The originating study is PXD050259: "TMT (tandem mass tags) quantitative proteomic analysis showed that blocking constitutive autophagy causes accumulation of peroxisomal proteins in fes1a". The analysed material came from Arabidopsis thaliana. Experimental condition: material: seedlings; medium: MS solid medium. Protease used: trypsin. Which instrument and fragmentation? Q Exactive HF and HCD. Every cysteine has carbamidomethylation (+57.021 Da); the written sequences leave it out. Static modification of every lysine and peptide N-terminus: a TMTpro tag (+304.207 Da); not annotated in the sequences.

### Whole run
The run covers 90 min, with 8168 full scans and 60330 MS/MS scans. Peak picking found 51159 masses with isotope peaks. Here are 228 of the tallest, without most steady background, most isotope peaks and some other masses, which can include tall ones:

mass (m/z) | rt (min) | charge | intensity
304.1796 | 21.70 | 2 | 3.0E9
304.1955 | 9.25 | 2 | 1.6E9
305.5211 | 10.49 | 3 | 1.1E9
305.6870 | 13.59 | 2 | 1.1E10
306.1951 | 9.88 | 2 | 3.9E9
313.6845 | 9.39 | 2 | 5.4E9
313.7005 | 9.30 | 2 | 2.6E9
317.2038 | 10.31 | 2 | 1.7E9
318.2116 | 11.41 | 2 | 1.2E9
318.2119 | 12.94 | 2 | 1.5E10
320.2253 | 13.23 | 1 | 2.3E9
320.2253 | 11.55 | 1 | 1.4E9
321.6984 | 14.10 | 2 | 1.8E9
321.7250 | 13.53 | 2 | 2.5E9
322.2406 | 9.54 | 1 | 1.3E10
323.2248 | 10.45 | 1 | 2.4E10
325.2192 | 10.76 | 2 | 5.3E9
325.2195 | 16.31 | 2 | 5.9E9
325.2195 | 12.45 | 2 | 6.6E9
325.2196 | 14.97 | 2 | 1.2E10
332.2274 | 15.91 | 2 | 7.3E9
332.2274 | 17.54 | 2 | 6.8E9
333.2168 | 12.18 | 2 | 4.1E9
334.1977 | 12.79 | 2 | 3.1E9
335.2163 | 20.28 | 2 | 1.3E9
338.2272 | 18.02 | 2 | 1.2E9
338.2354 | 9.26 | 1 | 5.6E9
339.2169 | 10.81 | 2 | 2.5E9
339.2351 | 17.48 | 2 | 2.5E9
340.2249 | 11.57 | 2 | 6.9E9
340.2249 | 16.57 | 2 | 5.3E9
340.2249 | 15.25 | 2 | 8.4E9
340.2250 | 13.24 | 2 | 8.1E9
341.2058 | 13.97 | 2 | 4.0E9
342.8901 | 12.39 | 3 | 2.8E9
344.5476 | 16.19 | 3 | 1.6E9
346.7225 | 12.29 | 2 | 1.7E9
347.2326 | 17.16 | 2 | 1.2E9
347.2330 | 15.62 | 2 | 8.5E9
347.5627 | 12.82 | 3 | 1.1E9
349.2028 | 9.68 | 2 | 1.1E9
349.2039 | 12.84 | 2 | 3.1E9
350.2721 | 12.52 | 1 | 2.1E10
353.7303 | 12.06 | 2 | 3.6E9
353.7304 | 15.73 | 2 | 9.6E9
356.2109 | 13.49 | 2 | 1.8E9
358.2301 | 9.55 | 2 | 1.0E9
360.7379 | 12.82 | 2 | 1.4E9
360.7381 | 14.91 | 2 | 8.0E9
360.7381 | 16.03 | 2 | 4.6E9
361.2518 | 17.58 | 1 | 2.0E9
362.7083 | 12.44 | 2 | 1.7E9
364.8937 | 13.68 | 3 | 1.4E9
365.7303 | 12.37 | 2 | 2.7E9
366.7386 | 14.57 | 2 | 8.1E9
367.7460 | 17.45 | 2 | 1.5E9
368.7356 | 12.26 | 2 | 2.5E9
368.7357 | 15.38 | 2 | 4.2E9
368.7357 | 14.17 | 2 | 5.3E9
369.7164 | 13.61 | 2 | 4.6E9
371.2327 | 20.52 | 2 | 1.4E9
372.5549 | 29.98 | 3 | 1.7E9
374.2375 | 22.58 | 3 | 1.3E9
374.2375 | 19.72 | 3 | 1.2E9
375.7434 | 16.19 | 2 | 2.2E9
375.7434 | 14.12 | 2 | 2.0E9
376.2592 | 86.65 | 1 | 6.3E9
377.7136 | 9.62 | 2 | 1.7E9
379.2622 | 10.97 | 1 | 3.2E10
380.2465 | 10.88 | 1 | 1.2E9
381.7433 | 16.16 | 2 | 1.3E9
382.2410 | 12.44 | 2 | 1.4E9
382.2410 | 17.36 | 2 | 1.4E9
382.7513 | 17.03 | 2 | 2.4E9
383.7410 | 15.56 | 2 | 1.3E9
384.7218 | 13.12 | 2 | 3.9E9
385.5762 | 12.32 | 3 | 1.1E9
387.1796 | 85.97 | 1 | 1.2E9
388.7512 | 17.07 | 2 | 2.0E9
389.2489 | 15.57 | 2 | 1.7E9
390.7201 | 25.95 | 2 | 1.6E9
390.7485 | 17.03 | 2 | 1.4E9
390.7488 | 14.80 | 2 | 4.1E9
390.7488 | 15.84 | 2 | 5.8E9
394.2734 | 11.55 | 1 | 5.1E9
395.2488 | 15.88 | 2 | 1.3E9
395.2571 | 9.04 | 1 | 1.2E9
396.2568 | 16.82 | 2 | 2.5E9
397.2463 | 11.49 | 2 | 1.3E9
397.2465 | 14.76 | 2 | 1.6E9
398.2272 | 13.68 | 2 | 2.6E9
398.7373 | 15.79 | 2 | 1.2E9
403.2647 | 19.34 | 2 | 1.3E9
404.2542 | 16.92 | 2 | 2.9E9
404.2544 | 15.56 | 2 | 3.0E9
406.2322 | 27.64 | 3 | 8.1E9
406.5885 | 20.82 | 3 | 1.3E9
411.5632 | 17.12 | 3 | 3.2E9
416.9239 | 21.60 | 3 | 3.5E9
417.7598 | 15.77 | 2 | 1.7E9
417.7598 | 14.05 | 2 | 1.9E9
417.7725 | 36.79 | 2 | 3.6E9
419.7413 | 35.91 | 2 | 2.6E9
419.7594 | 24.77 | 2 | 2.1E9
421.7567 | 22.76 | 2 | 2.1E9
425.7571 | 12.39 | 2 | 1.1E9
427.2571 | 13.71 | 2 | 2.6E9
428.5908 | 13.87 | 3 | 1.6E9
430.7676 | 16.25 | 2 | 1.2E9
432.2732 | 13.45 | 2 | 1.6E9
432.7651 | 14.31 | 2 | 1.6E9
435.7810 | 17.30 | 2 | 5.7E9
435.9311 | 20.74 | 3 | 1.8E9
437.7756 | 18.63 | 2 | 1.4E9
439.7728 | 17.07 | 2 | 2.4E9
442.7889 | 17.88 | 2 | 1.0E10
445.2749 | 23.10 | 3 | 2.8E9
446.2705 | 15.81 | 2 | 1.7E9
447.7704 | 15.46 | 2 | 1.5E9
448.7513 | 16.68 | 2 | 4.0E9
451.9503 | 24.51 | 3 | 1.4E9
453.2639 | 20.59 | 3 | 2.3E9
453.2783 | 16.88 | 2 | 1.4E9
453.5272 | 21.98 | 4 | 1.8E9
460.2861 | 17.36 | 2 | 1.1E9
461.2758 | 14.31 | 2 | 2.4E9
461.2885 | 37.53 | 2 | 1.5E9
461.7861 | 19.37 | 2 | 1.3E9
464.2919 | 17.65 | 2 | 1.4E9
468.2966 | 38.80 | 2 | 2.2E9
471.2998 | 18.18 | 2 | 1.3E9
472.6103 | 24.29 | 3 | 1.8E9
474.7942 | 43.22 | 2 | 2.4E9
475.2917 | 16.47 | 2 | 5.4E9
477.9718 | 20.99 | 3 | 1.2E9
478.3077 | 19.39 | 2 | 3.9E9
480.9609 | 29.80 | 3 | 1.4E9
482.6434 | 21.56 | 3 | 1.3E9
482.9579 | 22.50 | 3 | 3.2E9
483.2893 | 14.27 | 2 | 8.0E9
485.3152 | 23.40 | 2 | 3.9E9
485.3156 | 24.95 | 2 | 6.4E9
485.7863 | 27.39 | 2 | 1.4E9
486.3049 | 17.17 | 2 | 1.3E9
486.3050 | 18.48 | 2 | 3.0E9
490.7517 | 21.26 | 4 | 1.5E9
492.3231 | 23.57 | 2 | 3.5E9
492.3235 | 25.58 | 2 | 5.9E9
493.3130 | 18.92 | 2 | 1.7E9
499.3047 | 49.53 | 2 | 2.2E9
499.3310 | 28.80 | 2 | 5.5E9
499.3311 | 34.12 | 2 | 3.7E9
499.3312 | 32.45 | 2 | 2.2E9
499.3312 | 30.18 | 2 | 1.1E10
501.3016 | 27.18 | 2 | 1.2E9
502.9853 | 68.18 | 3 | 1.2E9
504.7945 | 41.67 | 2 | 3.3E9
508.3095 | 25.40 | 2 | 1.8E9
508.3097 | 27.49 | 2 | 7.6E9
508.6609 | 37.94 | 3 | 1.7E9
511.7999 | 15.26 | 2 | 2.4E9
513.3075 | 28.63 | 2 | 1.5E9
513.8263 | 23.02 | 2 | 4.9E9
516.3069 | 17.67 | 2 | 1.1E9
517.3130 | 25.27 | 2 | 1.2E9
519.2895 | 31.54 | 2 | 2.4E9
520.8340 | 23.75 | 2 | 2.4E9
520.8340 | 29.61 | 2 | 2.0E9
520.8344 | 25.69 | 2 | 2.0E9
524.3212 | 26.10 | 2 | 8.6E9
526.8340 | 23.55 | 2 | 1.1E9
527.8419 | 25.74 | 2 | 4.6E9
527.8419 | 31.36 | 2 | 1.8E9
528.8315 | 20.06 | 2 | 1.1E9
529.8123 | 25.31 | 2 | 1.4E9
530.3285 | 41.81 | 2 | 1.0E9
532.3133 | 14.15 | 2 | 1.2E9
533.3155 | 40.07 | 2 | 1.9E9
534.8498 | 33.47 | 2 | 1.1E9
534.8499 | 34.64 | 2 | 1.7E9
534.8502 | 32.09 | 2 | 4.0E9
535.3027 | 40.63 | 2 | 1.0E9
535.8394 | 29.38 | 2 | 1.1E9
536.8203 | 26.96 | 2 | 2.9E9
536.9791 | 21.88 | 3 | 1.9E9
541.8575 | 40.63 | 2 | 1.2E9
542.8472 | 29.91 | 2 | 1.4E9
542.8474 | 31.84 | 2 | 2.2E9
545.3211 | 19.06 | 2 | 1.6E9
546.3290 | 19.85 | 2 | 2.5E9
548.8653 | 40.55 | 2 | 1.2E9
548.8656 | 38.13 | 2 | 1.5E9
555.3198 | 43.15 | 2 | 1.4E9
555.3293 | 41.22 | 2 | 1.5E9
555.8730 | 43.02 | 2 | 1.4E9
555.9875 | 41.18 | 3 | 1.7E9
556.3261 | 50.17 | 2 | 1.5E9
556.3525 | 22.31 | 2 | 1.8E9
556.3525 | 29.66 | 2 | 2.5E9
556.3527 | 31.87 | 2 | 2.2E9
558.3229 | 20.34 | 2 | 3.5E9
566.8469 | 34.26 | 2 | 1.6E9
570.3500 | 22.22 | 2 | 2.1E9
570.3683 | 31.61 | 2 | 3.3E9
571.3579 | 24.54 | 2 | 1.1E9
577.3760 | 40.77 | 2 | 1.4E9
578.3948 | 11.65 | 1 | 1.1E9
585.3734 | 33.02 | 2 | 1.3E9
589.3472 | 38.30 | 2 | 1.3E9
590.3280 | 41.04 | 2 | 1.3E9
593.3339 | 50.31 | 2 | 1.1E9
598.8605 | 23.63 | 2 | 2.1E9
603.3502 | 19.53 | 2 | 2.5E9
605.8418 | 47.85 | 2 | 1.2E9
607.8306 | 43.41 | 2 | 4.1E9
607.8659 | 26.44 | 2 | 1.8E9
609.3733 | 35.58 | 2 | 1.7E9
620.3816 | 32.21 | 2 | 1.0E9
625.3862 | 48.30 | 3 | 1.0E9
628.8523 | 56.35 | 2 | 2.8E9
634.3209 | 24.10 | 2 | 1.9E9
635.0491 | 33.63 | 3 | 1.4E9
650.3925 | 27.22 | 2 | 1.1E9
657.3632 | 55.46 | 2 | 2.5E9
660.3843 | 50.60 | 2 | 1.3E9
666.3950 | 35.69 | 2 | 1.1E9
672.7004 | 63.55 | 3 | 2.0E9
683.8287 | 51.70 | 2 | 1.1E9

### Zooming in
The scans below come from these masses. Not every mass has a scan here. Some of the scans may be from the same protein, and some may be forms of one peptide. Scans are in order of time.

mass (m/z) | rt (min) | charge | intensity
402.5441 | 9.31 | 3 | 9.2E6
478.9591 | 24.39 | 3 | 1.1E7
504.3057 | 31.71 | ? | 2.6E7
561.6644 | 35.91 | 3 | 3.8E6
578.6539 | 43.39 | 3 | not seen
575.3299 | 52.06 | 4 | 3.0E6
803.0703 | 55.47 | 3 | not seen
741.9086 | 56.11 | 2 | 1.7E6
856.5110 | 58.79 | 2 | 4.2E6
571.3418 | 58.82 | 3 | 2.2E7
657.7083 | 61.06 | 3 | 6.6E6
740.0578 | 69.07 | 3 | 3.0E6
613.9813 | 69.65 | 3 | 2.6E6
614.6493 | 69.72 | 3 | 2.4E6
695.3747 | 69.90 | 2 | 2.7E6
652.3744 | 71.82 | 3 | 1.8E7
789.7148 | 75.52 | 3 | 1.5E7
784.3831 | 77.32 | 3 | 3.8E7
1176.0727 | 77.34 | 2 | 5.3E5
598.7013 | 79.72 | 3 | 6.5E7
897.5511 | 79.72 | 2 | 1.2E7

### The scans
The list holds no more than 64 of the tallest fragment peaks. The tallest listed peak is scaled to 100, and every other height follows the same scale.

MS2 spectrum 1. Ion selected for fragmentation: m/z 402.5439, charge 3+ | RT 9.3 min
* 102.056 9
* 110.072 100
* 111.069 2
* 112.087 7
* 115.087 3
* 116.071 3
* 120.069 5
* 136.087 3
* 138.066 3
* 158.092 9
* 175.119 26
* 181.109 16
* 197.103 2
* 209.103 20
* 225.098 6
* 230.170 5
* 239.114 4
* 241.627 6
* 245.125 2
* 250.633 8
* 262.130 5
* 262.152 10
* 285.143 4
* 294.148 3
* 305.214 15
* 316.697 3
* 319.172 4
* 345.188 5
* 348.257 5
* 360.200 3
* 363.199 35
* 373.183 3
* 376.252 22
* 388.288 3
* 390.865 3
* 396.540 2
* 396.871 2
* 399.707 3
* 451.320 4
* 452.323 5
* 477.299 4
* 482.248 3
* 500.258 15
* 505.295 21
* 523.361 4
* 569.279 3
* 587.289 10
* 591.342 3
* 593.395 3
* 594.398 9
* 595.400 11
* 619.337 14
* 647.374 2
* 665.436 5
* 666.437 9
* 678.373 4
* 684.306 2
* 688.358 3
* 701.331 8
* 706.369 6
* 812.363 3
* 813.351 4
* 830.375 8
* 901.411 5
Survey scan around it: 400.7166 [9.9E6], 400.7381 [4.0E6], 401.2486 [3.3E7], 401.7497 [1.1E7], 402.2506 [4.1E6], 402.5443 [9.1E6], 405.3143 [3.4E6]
Best match: AENSHTSR
Confidence: almost certain, 99%
Peaks accounted for: [(102.056, "Imm-E"), (110.072, "Imm-H"), (112.087, "Imm-R-NH3"), (158.092, "y1-NH3"), (175.119, "y1"), (197.103, "int SH-CO"), (225.098, "int SH"), (239.114, "int HT"), (241.627, "y4-H2O++"), (245.125, "y2-NH3"), (250.633, "y4++"), (262.152, "y2"), (285.143, "y5-H2O++"), (294.148, "y5++"), (305.214, "cleaved tag"), (345.188, "y3-H2O"), (348.257, "a1"), (363.199, "y3"), (376.252, "b1"), (396.540, "precursor-H2O+++"), (396.871, "precursor-NH3+++"), (477.299, "a2"), (482.248, "y4-H2O"), (500.258, "y4"), (505.295, "b2"), (569.279, "y5-H2O"), (587.289, "y5"), (591.342, "a3"), (619.337, "b3"), (678.373, "a4"), (684.306, "y6-NH3"), (688.358, "b4-H2O"), (701.331, "y6"), (706.369, "b4"), (812.363, "y7-H2O"), (813.351, "y7-NH3"), (830.375, "y7")]

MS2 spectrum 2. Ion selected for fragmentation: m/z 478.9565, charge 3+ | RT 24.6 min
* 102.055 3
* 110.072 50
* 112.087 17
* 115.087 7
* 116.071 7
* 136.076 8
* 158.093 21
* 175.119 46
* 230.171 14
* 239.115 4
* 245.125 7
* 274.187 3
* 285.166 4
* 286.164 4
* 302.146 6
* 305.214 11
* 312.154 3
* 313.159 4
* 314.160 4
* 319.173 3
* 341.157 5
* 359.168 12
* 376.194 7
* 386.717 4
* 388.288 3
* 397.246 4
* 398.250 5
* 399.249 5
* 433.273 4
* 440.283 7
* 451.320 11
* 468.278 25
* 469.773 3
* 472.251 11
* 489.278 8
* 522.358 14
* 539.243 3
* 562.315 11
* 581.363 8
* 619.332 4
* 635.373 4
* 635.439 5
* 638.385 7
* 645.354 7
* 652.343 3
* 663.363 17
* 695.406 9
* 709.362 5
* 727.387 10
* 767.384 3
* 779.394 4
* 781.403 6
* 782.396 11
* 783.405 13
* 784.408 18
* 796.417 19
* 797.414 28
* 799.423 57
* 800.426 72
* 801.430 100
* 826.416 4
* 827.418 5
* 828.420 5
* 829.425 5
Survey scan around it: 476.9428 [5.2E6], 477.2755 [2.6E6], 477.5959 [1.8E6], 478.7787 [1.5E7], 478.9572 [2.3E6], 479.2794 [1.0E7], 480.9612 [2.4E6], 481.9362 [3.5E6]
Best match: GAETHIAK
Confidence: highly likely, 85%
Peaks accounted for: [(102.055, "Imm-E"), (110.072, "Imm-H"), (305.214, "cleaved tag"), (433.273, "b2"), (451.320, "y1"), (522.358, "y2"), (562.315, "b3"), (635.439, "y3"), (645.354, "b4-H2O"), (663.363, "b4"), (800.426, "b5")]

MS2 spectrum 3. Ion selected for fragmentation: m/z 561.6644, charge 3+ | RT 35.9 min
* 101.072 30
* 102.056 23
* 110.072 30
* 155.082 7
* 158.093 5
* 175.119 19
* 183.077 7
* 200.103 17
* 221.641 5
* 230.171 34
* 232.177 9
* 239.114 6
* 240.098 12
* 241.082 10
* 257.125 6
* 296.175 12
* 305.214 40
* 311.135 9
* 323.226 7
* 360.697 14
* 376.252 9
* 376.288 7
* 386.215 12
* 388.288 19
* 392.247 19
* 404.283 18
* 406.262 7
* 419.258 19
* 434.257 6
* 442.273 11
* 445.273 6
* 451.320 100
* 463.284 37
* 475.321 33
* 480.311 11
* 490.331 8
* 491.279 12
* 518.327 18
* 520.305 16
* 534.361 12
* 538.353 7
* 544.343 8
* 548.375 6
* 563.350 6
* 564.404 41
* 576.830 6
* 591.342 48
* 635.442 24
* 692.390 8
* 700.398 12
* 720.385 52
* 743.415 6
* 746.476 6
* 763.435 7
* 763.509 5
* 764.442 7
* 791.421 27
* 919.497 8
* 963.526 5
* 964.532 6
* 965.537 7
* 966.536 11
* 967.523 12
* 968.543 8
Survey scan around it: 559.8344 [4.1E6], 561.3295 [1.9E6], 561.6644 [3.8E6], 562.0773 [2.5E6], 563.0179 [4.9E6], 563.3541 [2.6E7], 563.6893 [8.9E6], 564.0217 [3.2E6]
Best match: SAQEAQQAIK selected as M+1
Confidence: almost certain, 99%
Peaks accounted for: [(101.072, "Imm-Q"), (102.056, "Imm-E"), (305.214, "cleaved tag"), (392.247, "b1"), (445.273, "b2-H2O"), (451.320, "y1"), (463.284, "b2"), (563.350, "a3"), (564.404, "y2"), (591.342, "b3"), (635.442, "y3"), (692.390, "a4"), (720.385, "b4"), (746.476, "y4-NH3"), (791.421, "b5")]

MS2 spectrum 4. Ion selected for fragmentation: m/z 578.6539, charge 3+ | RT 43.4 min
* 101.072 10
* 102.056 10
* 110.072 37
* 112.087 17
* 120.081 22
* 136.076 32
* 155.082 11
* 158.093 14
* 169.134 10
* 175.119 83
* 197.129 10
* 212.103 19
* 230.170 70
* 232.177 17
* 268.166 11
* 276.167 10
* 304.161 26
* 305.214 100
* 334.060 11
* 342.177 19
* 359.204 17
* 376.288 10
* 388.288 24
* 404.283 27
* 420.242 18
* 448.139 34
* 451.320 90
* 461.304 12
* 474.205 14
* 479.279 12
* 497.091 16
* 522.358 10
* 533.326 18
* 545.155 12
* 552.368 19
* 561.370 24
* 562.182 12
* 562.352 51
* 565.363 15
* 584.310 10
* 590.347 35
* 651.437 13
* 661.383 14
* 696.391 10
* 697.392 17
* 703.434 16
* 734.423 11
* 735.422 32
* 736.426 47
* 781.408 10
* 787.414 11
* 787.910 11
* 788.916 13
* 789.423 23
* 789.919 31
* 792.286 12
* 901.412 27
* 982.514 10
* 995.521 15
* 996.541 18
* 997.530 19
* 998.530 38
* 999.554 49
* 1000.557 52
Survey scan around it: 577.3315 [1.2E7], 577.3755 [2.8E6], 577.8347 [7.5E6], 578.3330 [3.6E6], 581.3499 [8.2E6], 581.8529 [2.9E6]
Best match: VGELIGGSQREER
Confidence: almost certain, 99%
Peaks accounted for: [(101.072, "Imm-Q"), (102.056, "Imm-E"), (112.087, "Imm-R-NH3"), (158.093, "y1-NH3"), (175.119, "y1"), (304.161, "y2"), (305.214, "cleaved tag"), (376.288, "a1"), (404.283, "b1"), (461.304, "b2"), (562.352, "a3"), (590.347, "b3"), (703.434, "b4"), (901.412, "y8-NH3")]

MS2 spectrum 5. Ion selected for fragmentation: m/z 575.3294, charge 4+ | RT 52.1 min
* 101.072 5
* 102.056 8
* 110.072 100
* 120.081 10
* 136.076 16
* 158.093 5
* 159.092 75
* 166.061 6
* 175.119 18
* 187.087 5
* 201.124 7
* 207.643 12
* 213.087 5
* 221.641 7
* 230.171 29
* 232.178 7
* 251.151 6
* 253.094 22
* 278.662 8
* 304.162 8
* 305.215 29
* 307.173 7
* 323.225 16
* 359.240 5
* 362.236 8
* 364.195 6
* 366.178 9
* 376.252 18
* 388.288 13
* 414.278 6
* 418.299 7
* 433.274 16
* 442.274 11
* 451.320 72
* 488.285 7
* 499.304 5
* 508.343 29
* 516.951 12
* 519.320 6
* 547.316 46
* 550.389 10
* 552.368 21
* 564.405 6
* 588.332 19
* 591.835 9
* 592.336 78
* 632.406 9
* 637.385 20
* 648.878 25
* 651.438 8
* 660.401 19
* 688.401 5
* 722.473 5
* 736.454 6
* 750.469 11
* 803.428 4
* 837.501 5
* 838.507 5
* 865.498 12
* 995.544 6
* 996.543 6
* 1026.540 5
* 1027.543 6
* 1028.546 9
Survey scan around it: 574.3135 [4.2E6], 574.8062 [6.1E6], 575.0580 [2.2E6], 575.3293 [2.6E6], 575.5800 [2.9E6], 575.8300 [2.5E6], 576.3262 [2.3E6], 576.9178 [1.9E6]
Best match: MKEADIHDLEGK
Confidence: about even, 50%
Other contenders: MKEADLHDLEGK - about even, 50%
Fragments explained for the first candidate: [(102.056, "Imm-E"), (110.072, "Imm-H"), (305.215, "cleaved tag"), (366.178, "int DIH"), (451.320, "y1"), (499.304, "b3++"), (508.343, "y2"), (516.951, "b8+++"), (592.336, "b5++"), (637.385, "y3"), (648.878, "b6++"), (750.469, "y4"), (865.498, "y5")]
Likely also present: GANLWDDGSTHDAVTK/4 at m/z 574.55, with b2 433.274, b3 547.316, y2 552.368, y3 651.438, b4 660.401, y4 722.473, y5 837.501

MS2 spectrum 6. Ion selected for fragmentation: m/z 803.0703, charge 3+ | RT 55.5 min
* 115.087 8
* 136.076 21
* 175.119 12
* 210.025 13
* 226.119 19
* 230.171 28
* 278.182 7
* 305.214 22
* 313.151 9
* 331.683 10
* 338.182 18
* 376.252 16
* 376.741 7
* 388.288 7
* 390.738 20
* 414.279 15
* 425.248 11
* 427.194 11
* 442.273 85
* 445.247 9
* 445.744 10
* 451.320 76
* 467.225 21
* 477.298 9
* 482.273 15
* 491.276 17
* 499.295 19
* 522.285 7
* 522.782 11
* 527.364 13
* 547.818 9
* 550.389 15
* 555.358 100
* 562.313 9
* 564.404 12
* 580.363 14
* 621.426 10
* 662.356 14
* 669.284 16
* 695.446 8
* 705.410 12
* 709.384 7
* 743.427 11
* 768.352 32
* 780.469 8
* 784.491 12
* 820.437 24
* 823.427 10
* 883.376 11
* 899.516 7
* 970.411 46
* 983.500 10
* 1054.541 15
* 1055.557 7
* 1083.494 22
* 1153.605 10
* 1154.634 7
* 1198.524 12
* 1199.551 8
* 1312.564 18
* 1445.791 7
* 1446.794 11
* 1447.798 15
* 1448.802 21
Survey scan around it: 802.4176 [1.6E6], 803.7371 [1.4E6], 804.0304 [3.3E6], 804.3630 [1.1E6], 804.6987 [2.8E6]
Best match: HLPQSNLNDISDVSDEYR selected as M+1
Confidence: almost certain, 99%
Peaks accounted for: [(136.076, "Imm-Y"), (175.119, "y1"), (226.119, "int PQ"), (278.182, "b2++"), (305.214, "cleaved tag"), (313.151, "int PQS"), (338.182, "y2"), (390.738, "b4++"), (414.279, "a1"), (425.248, "b5-H2O++"), (427.194, "int PQSN"), (442.273, "b1"), (467.225, "y3"), (482.273, "b6-H2O++"), (491.276, "b6++"), (527.364, "a2"), (547.818, "b7++"), (555.358, "b2"), (662.356, "b9++"), (669.284, "y5"), (768.352, "y6"), (780.469, "b4"), (883.376, "y7"), (970.411, "y8"), (1083.494, "y9"), (1198.524, "y10"), (1312.564, "y11")]

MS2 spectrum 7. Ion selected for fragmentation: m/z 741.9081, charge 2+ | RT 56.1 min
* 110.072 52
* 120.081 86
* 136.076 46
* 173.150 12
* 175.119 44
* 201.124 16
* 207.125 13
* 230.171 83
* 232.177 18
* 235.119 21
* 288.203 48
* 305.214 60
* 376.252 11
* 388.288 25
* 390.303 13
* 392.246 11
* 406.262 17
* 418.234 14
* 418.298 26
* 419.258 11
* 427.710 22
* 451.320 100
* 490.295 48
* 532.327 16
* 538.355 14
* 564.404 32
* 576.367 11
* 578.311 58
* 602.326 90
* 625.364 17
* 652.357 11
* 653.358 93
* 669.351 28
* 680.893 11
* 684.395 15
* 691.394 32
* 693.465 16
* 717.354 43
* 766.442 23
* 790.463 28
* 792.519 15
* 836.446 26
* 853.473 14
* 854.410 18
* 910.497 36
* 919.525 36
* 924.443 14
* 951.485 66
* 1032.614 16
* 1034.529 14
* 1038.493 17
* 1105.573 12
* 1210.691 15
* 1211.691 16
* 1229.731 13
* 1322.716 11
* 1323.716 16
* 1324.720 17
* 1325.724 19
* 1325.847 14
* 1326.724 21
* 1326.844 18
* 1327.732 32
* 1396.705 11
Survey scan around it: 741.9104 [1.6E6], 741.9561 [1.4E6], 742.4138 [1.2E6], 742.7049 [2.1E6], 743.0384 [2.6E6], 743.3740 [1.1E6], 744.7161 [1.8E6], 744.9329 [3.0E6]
Best match: no peptide assigned
Seems to contain ions of: GGAYLSGFAM[+15.9949]PHDGAGEIR/3 at m/z 742.70, with y1 175.119, y2 288.203, b2 419.258, b3 490.295, y6 602.326, b4 653.358, y7 717.354, b5 766.442, b6 853.473, y8 854.410, b7 910.497

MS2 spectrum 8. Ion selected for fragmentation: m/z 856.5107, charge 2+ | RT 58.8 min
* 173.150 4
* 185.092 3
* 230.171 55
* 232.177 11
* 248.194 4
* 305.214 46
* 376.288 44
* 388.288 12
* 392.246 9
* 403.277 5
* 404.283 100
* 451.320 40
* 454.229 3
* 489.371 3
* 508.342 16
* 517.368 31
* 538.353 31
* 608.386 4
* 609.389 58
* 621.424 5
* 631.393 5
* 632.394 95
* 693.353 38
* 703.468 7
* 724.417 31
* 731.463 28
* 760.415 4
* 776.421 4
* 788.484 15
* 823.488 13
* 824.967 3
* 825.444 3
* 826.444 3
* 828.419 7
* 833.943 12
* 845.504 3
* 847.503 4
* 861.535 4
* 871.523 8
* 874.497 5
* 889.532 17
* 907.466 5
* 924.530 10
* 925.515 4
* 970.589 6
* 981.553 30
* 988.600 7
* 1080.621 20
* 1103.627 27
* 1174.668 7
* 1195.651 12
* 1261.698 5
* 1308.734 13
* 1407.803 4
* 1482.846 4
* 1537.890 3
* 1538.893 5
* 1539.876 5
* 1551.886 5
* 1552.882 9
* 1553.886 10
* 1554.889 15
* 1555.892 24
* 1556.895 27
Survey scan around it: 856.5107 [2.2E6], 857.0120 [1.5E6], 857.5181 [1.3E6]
Best match: VIDVGTVDASK
Confidence: almost certain, 99%
Peaks accounted for: [(305.214, "cleaved tag"), (376.288, "a1"), (404.283, "b1"), (451.320, "y1"), (489.371, "a2"), (517.368, "b2"), (538.353, "y2"), (609.389, "y3"), (632.394, "b3"), (703.468, "a4"), (724.417, "y4"), (731.463, "b4"), (788.484, "b5"), (823.488, "y5"), (847.503, "precursor-H2O++"), (861.535, "a6"), (871.523, "b6-H2O"), (889.532, "b6"), (924.530, "y6"), (970.589, "b7-H2O"), (981.553, "y7"), (988.600, "b7"), (1080.621, "y8"), (1103.627, "b8"), (1174.668, "b9"), (1195.651, "y9"), (1261.698, "b10"), (1308.734, "y10")]

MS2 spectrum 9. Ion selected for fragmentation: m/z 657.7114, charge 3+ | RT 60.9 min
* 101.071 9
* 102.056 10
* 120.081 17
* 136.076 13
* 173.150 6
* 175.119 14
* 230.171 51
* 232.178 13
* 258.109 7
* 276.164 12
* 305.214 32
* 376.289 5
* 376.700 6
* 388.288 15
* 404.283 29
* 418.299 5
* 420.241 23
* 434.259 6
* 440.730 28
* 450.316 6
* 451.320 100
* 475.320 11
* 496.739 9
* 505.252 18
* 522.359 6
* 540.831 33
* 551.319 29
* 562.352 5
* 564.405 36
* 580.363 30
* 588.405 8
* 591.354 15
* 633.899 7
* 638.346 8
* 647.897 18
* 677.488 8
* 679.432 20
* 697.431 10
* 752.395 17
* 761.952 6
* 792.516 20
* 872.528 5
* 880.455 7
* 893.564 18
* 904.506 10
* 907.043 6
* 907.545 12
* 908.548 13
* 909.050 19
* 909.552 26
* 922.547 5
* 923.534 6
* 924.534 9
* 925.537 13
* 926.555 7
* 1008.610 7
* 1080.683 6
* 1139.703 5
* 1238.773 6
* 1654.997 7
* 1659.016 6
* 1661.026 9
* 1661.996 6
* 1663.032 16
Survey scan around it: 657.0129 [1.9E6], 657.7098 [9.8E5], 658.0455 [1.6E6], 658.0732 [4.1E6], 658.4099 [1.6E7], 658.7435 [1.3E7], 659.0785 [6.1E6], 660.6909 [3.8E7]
Best match: VM[+15.9949]SNQEAVDLIK
Confidence: almost certain, 99%
Peaks accounted for: [(101.071, "Imm-Q"), (102.056, "Imm-E"), (305.214, "cleaved tag"), (376.289, "a1"), (404.283, "b1"), (451.320, "y1"), (551.319, "b2"), (564.405, "y2"), (638.346, "b3"), (677.488, "y3"), (752.395, "b4"), (792.516, "y4"), (880.455, "b5")]

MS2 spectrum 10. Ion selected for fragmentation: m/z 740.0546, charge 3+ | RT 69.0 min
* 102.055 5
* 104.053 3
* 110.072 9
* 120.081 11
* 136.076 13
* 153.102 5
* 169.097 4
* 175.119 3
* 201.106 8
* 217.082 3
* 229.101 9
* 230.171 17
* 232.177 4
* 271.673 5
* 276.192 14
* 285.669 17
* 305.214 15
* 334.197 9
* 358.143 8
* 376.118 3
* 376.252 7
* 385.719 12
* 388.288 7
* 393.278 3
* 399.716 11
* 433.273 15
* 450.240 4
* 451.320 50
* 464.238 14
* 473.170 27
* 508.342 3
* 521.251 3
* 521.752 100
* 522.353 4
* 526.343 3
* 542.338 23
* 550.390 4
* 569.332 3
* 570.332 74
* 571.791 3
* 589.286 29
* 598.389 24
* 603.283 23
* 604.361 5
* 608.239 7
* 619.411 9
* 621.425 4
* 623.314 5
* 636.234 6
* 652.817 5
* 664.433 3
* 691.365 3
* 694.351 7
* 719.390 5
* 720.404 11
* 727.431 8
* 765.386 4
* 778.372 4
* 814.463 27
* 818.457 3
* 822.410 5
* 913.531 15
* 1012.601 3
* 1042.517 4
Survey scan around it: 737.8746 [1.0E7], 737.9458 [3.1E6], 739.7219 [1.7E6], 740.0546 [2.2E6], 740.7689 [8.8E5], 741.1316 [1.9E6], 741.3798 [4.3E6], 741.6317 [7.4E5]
Best match: AGHPMEDYVVSEFK selected as M+1
Confidence: almost certain, 99%
Peaks accounted for: [(102.055, "Imm-E"), (104.053, "Imm-M"), (110.072, "Imm-H"), (120.081, "Imm-F"), (136.076, "Imm-Y"), (201.106, "int PM-CO"), (217.082, "int SE"), (229.101, "int PM"), (285.669, "b3++"), (305.214, "cleaved tag"), (334.197, "b4++"), (358.143, "int PME"), (376.118, "int MED"), (376.252, "b1"), (399.716, "b5++"), (433.273, "b2"), (451.320, "y1"), (464.238, "b6++"), (473.170, "int PMED"), (521.752, "b7++"), (542.338, "a3"), (570.332, "b3"), (598.389, "y2"), (603.283, "b8++"), (636.234, "int PMEDY"), (652.817, "b9++"), (727.431, "y3"), (814.463, "y4"), (913.531, "y5"), (1012.601, "y6")]

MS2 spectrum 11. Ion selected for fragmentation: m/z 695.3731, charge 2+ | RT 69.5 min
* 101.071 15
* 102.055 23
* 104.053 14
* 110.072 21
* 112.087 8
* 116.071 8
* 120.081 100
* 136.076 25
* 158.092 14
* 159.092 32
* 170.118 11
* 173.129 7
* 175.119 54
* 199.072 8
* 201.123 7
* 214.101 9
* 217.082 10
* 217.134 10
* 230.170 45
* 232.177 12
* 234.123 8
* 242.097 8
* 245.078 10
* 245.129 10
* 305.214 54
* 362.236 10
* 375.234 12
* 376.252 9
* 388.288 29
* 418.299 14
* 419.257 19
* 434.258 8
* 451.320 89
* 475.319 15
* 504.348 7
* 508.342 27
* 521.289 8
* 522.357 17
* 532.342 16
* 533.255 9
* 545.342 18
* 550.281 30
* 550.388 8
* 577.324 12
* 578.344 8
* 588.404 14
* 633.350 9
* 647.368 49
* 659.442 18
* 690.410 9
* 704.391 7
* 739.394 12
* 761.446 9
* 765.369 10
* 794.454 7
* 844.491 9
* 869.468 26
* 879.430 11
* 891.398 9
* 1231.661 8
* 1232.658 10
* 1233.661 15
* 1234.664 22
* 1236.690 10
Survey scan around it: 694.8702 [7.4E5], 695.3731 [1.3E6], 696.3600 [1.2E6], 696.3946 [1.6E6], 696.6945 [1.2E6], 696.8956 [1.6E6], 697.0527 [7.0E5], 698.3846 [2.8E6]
Best match: TDFAFESLR
Confidence: about even, 50%
Peaks accounted for: [(102.055, "Imm-E"), (112.087, "Imm-R-NH3"), (120.081, "Imm-F"), (158.092, "y1-NH3"), (175.119, "y1"), (305.214, "cleaved tag"), (375.234, "y3"), (521.289, "b2"), (739.394, "b4")]

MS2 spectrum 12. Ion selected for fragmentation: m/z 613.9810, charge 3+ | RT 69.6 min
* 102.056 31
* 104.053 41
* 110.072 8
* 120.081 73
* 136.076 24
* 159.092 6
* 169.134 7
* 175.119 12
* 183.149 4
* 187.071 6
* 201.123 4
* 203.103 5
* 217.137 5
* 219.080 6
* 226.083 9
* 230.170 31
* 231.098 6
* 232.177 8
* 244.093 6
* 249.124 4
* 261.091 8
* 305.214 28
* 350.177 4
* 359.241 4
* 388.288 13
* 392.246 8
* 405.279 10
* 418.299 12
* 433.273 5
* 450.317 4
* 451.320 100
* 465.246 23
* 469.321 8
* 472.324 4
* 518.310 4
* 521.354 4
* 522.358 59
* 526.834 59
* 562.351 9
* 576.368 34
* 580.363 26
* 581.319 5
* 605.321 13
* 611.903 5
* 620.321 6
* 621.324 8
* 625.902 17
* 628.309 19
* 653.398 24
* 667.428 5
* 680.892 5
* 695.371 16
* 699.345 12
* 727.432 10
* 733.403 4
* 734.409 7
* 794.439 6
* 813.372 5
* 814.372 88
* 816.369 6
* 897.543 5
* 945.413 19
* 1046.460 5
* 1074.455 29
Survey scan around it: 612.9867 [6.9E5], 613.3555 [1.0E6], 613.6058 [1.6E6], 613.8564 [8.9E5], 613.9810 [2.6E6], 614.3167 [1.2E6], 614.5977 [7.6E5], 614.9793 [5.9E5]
Best match: CYADMELMAK
Confidence: almost certain, 99%
Peaks accounted for: [(102.056, "Imm-E"), (104.053, "Imm-M"), (136.076, "Imm-Y"), (187.071, "int AD"), (261.091, "int ME"), (305.214, "cleaved tag"), (451.320, "y1"), (465.246, "b1"), (522.358, "y2"), (628.309, "b2"), (653.398, "y3"), (699.345, "b3"), (814.372, "b4"), (945.413, "b5"), (1046.460, "a6"), (1074.455, "b6")]

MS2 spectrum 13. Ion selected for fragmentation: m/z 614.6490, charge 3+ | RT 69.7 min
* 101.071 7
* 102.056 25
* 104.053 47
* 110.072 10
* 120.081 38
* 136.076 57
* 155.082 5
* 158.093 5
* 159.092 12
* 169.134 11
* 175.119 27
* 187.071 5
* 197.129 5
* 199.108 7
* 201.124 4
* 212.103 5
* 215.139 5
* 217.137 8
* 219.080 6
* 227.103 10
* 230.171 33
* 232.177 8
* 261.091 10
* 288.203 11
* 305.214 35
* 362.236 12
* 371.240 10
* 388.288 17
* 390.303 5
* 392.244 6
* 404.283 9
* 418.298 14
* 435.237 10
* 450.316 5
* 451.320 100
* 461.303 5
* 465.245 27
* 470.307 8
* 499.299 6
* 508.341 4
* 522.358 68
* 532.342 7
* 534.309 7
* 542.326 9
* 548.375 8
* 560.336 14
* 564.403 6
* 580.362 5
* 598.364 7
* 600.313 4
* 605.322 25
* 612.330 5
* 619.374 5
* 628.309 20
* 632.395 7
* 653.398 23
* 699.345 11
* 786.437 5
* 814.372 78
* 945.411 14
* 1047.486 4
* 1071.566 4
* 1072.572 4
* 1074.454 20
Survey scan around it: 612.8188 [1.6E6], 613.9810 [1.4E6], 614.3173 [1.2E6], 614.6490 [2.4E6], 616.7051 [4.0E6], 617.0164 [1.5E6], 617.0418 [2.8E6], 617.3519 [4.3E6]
Best match: CYADMELMAK selected as M+2
Confidence: almost certain, 99%
Peaks accounted for: [(102.056, "Imm-E"), (104.053, "Imm-M"), (136.076, "Imm-Y"), (187.071, "int AD"), (261.091, "int ME"), (305.214, "cleaved tag"), (451.320, "y1"), (465.245, "b1"), (522.358, "y2"), (600.313, "a2"), (628.309, "b2"), (653.398, "y3"), (699.345, "b3"), (814.372, "b4"), (945.411, "b5"), (1074.454, "b6")]

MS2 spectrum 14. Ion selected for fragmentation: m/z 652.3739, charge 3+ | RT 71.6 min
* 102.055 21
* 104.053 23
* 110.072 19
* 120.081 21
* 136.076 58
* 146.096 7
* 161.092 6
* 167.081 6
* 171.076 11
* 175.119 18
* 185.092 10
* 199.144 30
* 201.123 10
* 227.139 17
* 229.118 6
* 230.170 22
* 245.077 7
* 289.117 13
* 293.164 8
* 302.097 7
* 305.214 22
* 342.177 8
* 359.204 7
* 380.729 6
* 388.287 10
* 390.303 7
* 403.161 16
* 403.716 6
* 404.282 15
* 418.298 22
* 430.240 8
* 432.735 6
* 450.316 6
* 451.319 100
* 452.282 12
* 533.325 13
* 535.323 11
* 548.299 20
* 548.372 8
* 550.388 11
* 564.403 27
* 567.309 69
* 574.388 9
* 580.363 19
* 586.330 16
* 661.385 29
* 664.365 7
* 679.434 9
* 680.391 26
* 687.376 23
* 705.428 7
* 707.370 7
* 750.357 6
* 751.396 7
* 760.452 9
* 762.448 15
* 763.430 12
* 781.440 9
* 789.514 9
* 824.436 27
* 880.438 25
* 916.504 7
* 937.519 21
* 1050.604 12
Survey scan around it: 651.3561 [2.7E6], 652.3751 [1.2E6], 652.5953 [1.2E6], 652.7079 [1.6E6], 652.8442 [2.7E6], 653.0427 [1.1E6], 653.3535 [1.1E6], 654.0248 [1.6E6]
Relative to scan 9, this peptide measures about 16.01 Da lighter. Shared peaks include that scan's b1, y1 and y2.
Best match: VMSNQEAVDLIK
Confidence: highly likely, 90%
Peaks accounted for: [(102.055, "Imm-E"), (104.053, "Imm-M"), (305.214, "cleaved tag"), (404.282, "b1"), (451.319, "y1"), (535.323, "b2"), (564.403, "y2")]
Likely also present: FDLTTSTSGDEVILHTGVAPSR/4 at m/z 652.59, with y1 175.119, y3 359.204, y4 430.240, b2 567.309, y6 586.330, b3 680.391, y7 687.376, b4 781.440, y8 824.436, y9 937.519, y10 1050.604

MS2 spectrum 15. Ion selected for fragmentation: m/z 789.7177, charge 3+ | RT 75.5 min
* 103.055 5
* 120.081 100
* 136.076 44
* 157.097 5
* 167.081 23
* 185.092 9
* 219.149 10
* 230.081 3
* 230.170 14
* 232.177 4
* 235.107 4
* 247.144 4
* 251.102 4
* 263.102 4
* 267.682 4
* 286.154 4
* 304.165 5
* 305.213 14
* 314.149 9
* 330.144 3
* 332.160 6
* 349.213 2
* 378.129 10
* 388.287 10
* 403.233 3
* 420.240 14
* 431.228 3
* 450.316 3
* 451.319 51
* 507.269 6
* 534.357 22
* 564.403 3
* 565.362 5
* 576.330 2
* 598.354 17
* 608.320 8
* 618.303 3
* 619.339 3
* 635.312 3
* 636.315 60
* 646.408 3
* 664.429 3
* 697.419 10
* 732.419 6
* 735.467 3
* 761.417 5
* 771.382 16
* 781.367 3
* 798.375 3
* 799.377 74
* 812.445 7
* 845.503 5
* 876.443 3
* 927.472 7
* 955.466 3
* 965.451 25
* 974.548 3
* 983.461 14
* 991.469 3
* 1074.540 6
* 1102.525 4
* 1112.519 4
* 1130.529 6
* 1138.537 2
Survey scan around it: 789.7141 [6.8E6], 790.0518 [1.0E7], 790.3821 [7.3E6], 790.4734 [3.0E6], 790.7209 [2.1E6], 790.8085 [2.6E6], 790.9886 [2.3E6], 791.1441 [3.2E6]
Best match: DSEYPSFVFDDYM[+15.9949]K
Confidence: almost certain, 99%
Peaks accounted for: [(120.081, "Imm-F"), (136.076, "Imm-Y"), (157.097, "int PS-CO"), (167.081, "int PS-H2O"), (185.092, "int PS"), (219.149, "int FV-CO"), (235.107, "int SF"), (247.144, "int FV"), (263.102, "int FD"), (305.213, "cleaved tag"), (314.149, "int PSF-H2O"), (332.160, "int PSF"), (378.129, "int FDD"), (420.240, "b1"), (431.228, "int PSFV"), (451.319, "y1"), (507.269, "b2"), (534.357, "y2-CH4SO"), (598.354, "y2"), (608.320, "a3"), (618.303, "b3-H2O"), (636.315, "b3"), (697.419, "y3-CH4SO"), (761.417, "y3"), (771.382, "a4"), (781.367, "b4-H2O"), (799.377, "b4"), (812.445, "y4-CH4SO"), (876.443, "y4"), (927.472, "y5-CH4SO"), (955.466, "a6"), (965.451, "b6-H2O"), (983.461, "b6"), (991.469, "y5"), (1074.540, "y6-CH4SO"), (1112.519, "b7-H2O"), (1130.529, "b7"), (1138.537, "y6")]

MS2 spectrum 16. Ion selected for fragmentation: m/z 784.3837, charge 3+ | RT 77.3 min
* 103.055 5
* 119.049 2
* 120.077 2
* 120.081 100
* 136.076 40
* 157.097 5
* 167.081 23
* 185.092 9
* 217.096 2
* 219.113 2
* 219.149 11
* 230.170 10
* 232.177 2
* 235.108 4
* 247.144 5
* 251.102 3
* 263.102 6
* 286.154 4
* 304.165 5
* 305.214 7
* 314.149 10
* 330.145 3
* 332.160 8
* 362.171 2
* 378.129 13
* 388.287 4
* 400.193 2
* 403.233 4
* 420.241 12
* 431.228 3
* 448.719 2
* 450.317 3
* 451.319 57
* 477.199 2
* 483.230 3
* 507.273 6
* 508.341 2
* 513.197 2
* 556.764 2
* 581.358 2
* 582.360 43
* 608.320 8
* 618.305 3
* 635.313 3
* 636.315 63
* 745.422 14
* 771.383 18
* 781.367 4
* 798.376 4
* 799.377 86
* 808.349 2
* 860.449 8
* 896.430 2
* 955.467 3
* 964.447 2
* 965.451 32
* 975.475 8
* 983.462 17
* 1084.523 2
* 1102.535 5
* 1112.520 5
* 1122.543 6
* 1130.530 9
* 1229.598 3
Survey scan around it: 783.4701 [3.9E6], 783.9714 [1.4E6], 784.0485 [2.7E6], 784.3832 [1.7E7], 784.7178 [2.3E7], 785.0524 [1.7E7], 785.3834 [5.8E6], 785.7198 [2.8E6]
Against scan 15, the neutral mass is about 16.00 Da lighter. The peaks in common include scan 15's b1, b2, b3, b4, b6, b7 and y1. Moved by the same mass: scan 15's y2 to 582.360, y3 to 745.422, y4 to 860.449, y5 to 975.475, y6 to 1122.543.
Best match: DSEYPSFVFDDYMK
Confidence: almost certain, 99%
Peaks accounted for: [(120.081, "Imm-F"), (136.076, "Imm-Y"), (157.097, "int PS-CO"), (167.081, "int PS-H2O"), (185.092, "int PS"), (217.096, "int SF-H2O"), (219.149, "int FV-CO"), (235.108, "int SF"), (247.144, "int FV"), (263.102, "int FD"), (305.214, "cleaved tag"), (314.149, "int PSF-H2O"), (332.160, "int PSF"), (362.171, "int VFD"), (378.129, "int FDD"), (420.241, "b1"), (431.228, "int PSFV"), (451.319, "y1"), (477.199, "int SEYP"), (507.273, "b2"), (582.360, "y2"), (608.320, "a3"), (618.305, "b3-H2O"), (636.315, "b3"), (745.422, "y3"), (771.383, "a4"), (781.367, "b4-H2O"), (799.377, "b4"), (860.449, "y4"), (896.430, "b5"), (955.467, "a6"), (965.451, "b6-H2O"), (975.475, "y5"), (983.462, "b6"), (1102.535, "a7"), (1112.520, "b7-H2O"), (1122.543, "y6"), (1130.530, "b7"), (1229.598, "b8")]

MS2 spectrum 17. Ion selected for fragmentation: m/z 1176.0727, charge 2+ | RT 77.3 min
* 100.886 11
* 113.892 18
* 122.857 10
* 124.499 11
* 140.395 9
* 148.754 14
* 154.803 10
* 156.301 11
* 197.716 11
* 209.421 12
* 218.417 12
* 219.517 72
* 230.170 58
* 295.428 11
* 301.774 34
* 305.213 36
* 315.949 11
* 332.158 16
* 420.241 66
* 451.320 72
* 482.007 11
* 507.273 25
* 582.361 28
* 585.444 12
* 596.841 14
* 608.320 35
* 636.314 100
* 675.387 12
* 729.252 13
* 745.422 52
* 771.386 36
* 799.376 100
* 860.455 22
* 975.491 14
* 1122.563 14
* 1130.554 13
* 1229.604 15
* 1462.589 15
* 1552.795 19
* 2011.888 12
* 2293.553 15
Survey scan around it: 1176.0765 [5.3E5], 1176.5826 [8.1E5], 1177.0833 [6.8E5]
The same neutral mass as scan 16, in a different charge state and at about the same time. Recurring here: scan 16's b7, b8, y1, y2, y3, y4, y5 and y6.
Best match: DSEYPSFVFDDYMK
Confidence: almost certain, 99%
Peaks accounted for: [(305.213, "cleaved tag"), (332.158, "int PSF"), (420.241, "b1"), (451.320, "y1"), (507.273, "b2"), (582.361, "y2"), (608.320, "a3"), (636.314, "b3"), (745.422, "y3"), (771.386, "a4"), (799.376, "b4"), (860.455, "y4"), (975.491, "y5"), (1122.563, "y6"), (1130.554, "b7"), (1229.604, "b8"), (1552.795, "y10")]

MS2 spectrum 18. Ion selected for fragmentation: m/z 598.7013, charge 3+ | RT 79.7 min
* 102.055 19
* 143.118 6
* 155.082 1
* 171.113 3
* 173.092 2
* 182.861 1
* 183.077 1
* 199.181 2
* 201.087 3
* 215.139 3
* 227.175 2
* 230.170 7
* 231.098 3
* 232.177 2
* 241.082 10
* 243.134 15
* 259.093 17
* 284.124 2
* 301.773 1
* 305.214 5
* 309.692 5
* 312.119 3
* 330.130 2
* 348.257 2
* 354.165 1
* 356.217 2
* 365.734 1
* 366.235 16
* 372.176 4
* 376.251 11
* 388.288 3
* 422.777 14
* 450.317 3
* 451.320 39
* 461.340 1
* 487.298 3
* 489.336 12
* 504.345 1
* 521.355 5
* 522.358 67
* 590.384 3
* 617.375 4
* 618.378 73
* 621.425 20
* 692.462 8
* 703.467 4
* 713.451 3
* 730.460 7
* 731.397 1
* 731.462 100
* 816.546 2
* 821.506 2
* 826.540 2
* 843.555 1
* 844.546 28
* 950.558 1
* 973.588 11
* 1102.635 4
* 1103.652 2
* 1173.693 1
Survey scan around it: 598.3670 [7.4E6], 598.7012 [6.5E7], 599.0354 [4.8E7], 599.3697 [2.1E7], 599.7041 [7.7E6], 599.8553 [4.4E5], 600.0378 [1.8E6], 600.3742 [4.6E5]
Best match: AIELLEEAVAK
Confidence: almost certain, 99%
Peaks accounted for: [(102.055, "Imm-E"), (143.118, "int AV-CO"), (171.113, "int AV"), (173.092, "int EA-CO"), (183.077, "int EA-H2O"), (199.181, "int LL-CO"), (201.087, "int EA"), (215.139, "int IE-CO"), (227.175, "int LL"), (231.098, "int EE-CO"), (241.082, "int EE-H2O"), (243.134, "int IE"), (259.093, "int EE"), (305.214, "cleaved tag"), (312.119, "int EEA-H2O"), (330.130, "int EEA"), (348.257, "a1"), (354.165, "int LEE-H2O"), (356.217, "int IEL"), (372.176, "int LEE"), (376.251, "b1"), (451.320, "y1"), (461.340, "a2"), (489.336, "b2"), (504.345, "y2-H2O"), (522.358, "y2"), (590.384, "a3"), (618.378, "b3"), (621.425, "y3"), (692.462, "y4"), (703.467, "a4"), (713.451, "b4-H2O"), (731.462, "b4"), (816.546, "a5"), (821.506, "y5"), (826.540, "b5-H2O"), (844.546, "b5"), (973.588, "b6"), (1102.635, "b7")]

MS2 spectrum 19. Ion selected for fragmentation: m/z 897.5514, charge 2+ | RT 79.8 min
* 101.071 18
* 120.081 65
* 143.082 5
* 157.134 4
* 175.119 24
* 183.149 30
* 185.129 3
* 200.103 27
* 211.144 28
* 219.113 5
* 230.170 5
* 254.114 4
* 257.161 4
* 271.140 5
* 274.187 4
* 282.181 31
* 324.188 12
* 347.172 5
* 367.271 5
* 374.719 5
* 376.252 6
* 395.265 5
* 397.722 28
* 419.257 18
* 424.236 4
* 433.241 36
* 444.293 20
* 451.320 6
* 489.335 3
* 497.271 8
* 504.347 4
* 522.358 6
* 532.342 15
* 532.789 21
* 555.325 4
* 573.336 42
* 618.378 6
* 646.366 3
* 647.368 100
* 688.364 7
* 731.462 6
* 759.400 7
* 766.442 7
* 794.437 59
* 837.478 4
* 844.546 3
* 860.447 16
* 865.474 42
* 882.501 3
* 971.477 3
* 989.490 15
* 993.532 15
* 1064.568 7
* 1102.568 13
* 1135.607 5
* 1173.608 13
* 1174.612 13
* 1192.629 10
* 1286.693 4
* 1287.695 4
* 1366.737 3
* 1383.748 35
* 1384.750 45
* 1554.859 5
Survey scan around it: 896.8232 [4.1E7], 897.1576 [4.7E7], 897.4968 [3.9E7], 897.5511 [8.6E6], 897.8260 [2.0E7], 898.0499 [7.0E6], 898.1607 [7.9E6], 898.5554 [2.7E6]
The same neutral mass as scan 18, at another charge and at about the same time. The peaks in common include that scan's b1, b2, b3, b4, b5, y1 and y2.
Best match: AIELLEEAVAK
Confidence: highly likely, 90%
Peaks accounted for: [(376.252, "b1"), (451.320, "y1"), (489.335, "b2"), (504.347, "y2-H2O"), (522.358, "y2"), (618.378, "b3"), (731.462, "b4"), (844.546, "b5")]

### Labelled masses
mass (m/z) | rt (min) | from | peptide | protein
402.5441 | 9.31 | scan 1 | AENSHTSR | SYNC1 (or a close relative)
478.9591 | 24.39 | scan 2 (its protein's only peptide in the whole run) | GAETHIAK | F10A16.10 (rests on one peptide)
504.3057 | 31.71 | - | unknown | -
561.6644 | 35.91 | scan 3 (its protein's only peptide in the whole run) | SAQEAQQAIK selected as M+1 | hypothetical protein (A0A7G2F242) (rests on one peptide)
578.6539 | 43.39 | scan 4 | VGELIGGSQREER | SYNC1 (or a close relative)
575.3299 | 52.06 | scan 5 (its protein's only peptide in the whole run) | MKEADIHDLEGK (I or L uncertain) | UNE6 (rests on one peptide)
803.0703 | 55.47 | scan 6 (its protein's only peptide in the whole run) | HLPQSNLNDISDVSDEYR selected as M+1 | ACO2 (rests on one peptide)
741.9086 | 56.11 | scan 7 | unknown | -
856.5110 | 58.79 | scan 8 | VIDVGTVDASK | SYNC1
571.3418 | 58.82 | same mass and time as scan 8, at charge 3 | VIDVGTVDASK | SYNC1
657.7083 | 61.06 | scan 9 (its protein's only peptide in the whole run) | VM[+15.9949]SNQEAVDLIK | PPC3-1.2 (rests on one peptide)
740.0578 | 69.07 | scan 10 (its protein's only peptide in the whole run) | AGHPMEDYVVSEFK selected as M+1 | PPC3-1.2 (rests on one peptide)
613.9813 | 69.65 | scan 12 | CYADMELMAK | SYNC1
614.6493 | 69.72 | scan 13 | CYADMELMAK selected as M+2 | SYNC1
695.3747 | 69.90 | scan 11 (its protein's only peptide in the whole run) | TDFAFESLR (only a guess) | TBL16, if the peptide is right (rests on one peptide)
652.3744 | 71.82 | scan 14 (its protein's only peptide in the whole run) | VMSNQEAVDLIK | PPC3-1.2 (rests on one peptide)
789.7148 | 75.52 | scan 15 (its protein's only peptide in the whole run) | DSEYPSFVFDDYM[+15.9949]K | ACO2 (rests on one peptide)
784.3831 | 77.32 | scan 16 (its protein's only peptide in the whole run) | DSEYPSFVFDDYMK | ACO2 (rests on one peptide)
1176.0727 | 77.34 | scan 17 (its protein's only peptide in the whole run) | DSEYPSFVFDDYMK | ACO2 (rests on one peptide)
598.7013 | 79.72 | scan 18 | AIELLEEAVAK | SYNC1
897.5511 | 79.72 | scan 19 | AIELLEEAVAK | SYNC1

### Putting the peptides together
- Scans 1, 4, 8, 12, 13, 18 and 19: 5 peptides of Asparagine--tRNA ligase, cytoplasmic 1 (SYNC1, Q9SW96). These scans cover residues 131-141, 338-345, 384-393, 419-429 and 493-505 of its 572 residues. 2 of the peptides could also come from a close relative.
- Scans 6, 15, 16 and 17: 2 peptides of 1-aminocyclopropane-1-carboxylate oxidase 2 (ACO2, Q41931). These scans cover residues 97-114 and 272-285 of its 320 residues.
- Scans 9, 10 and 14: 2 peptides of Probable protein phosphatase 2C 20 (PPC3-1.2, Q9SIU8). These scans cover residues 41-54 and 235-246 of its 290 residues.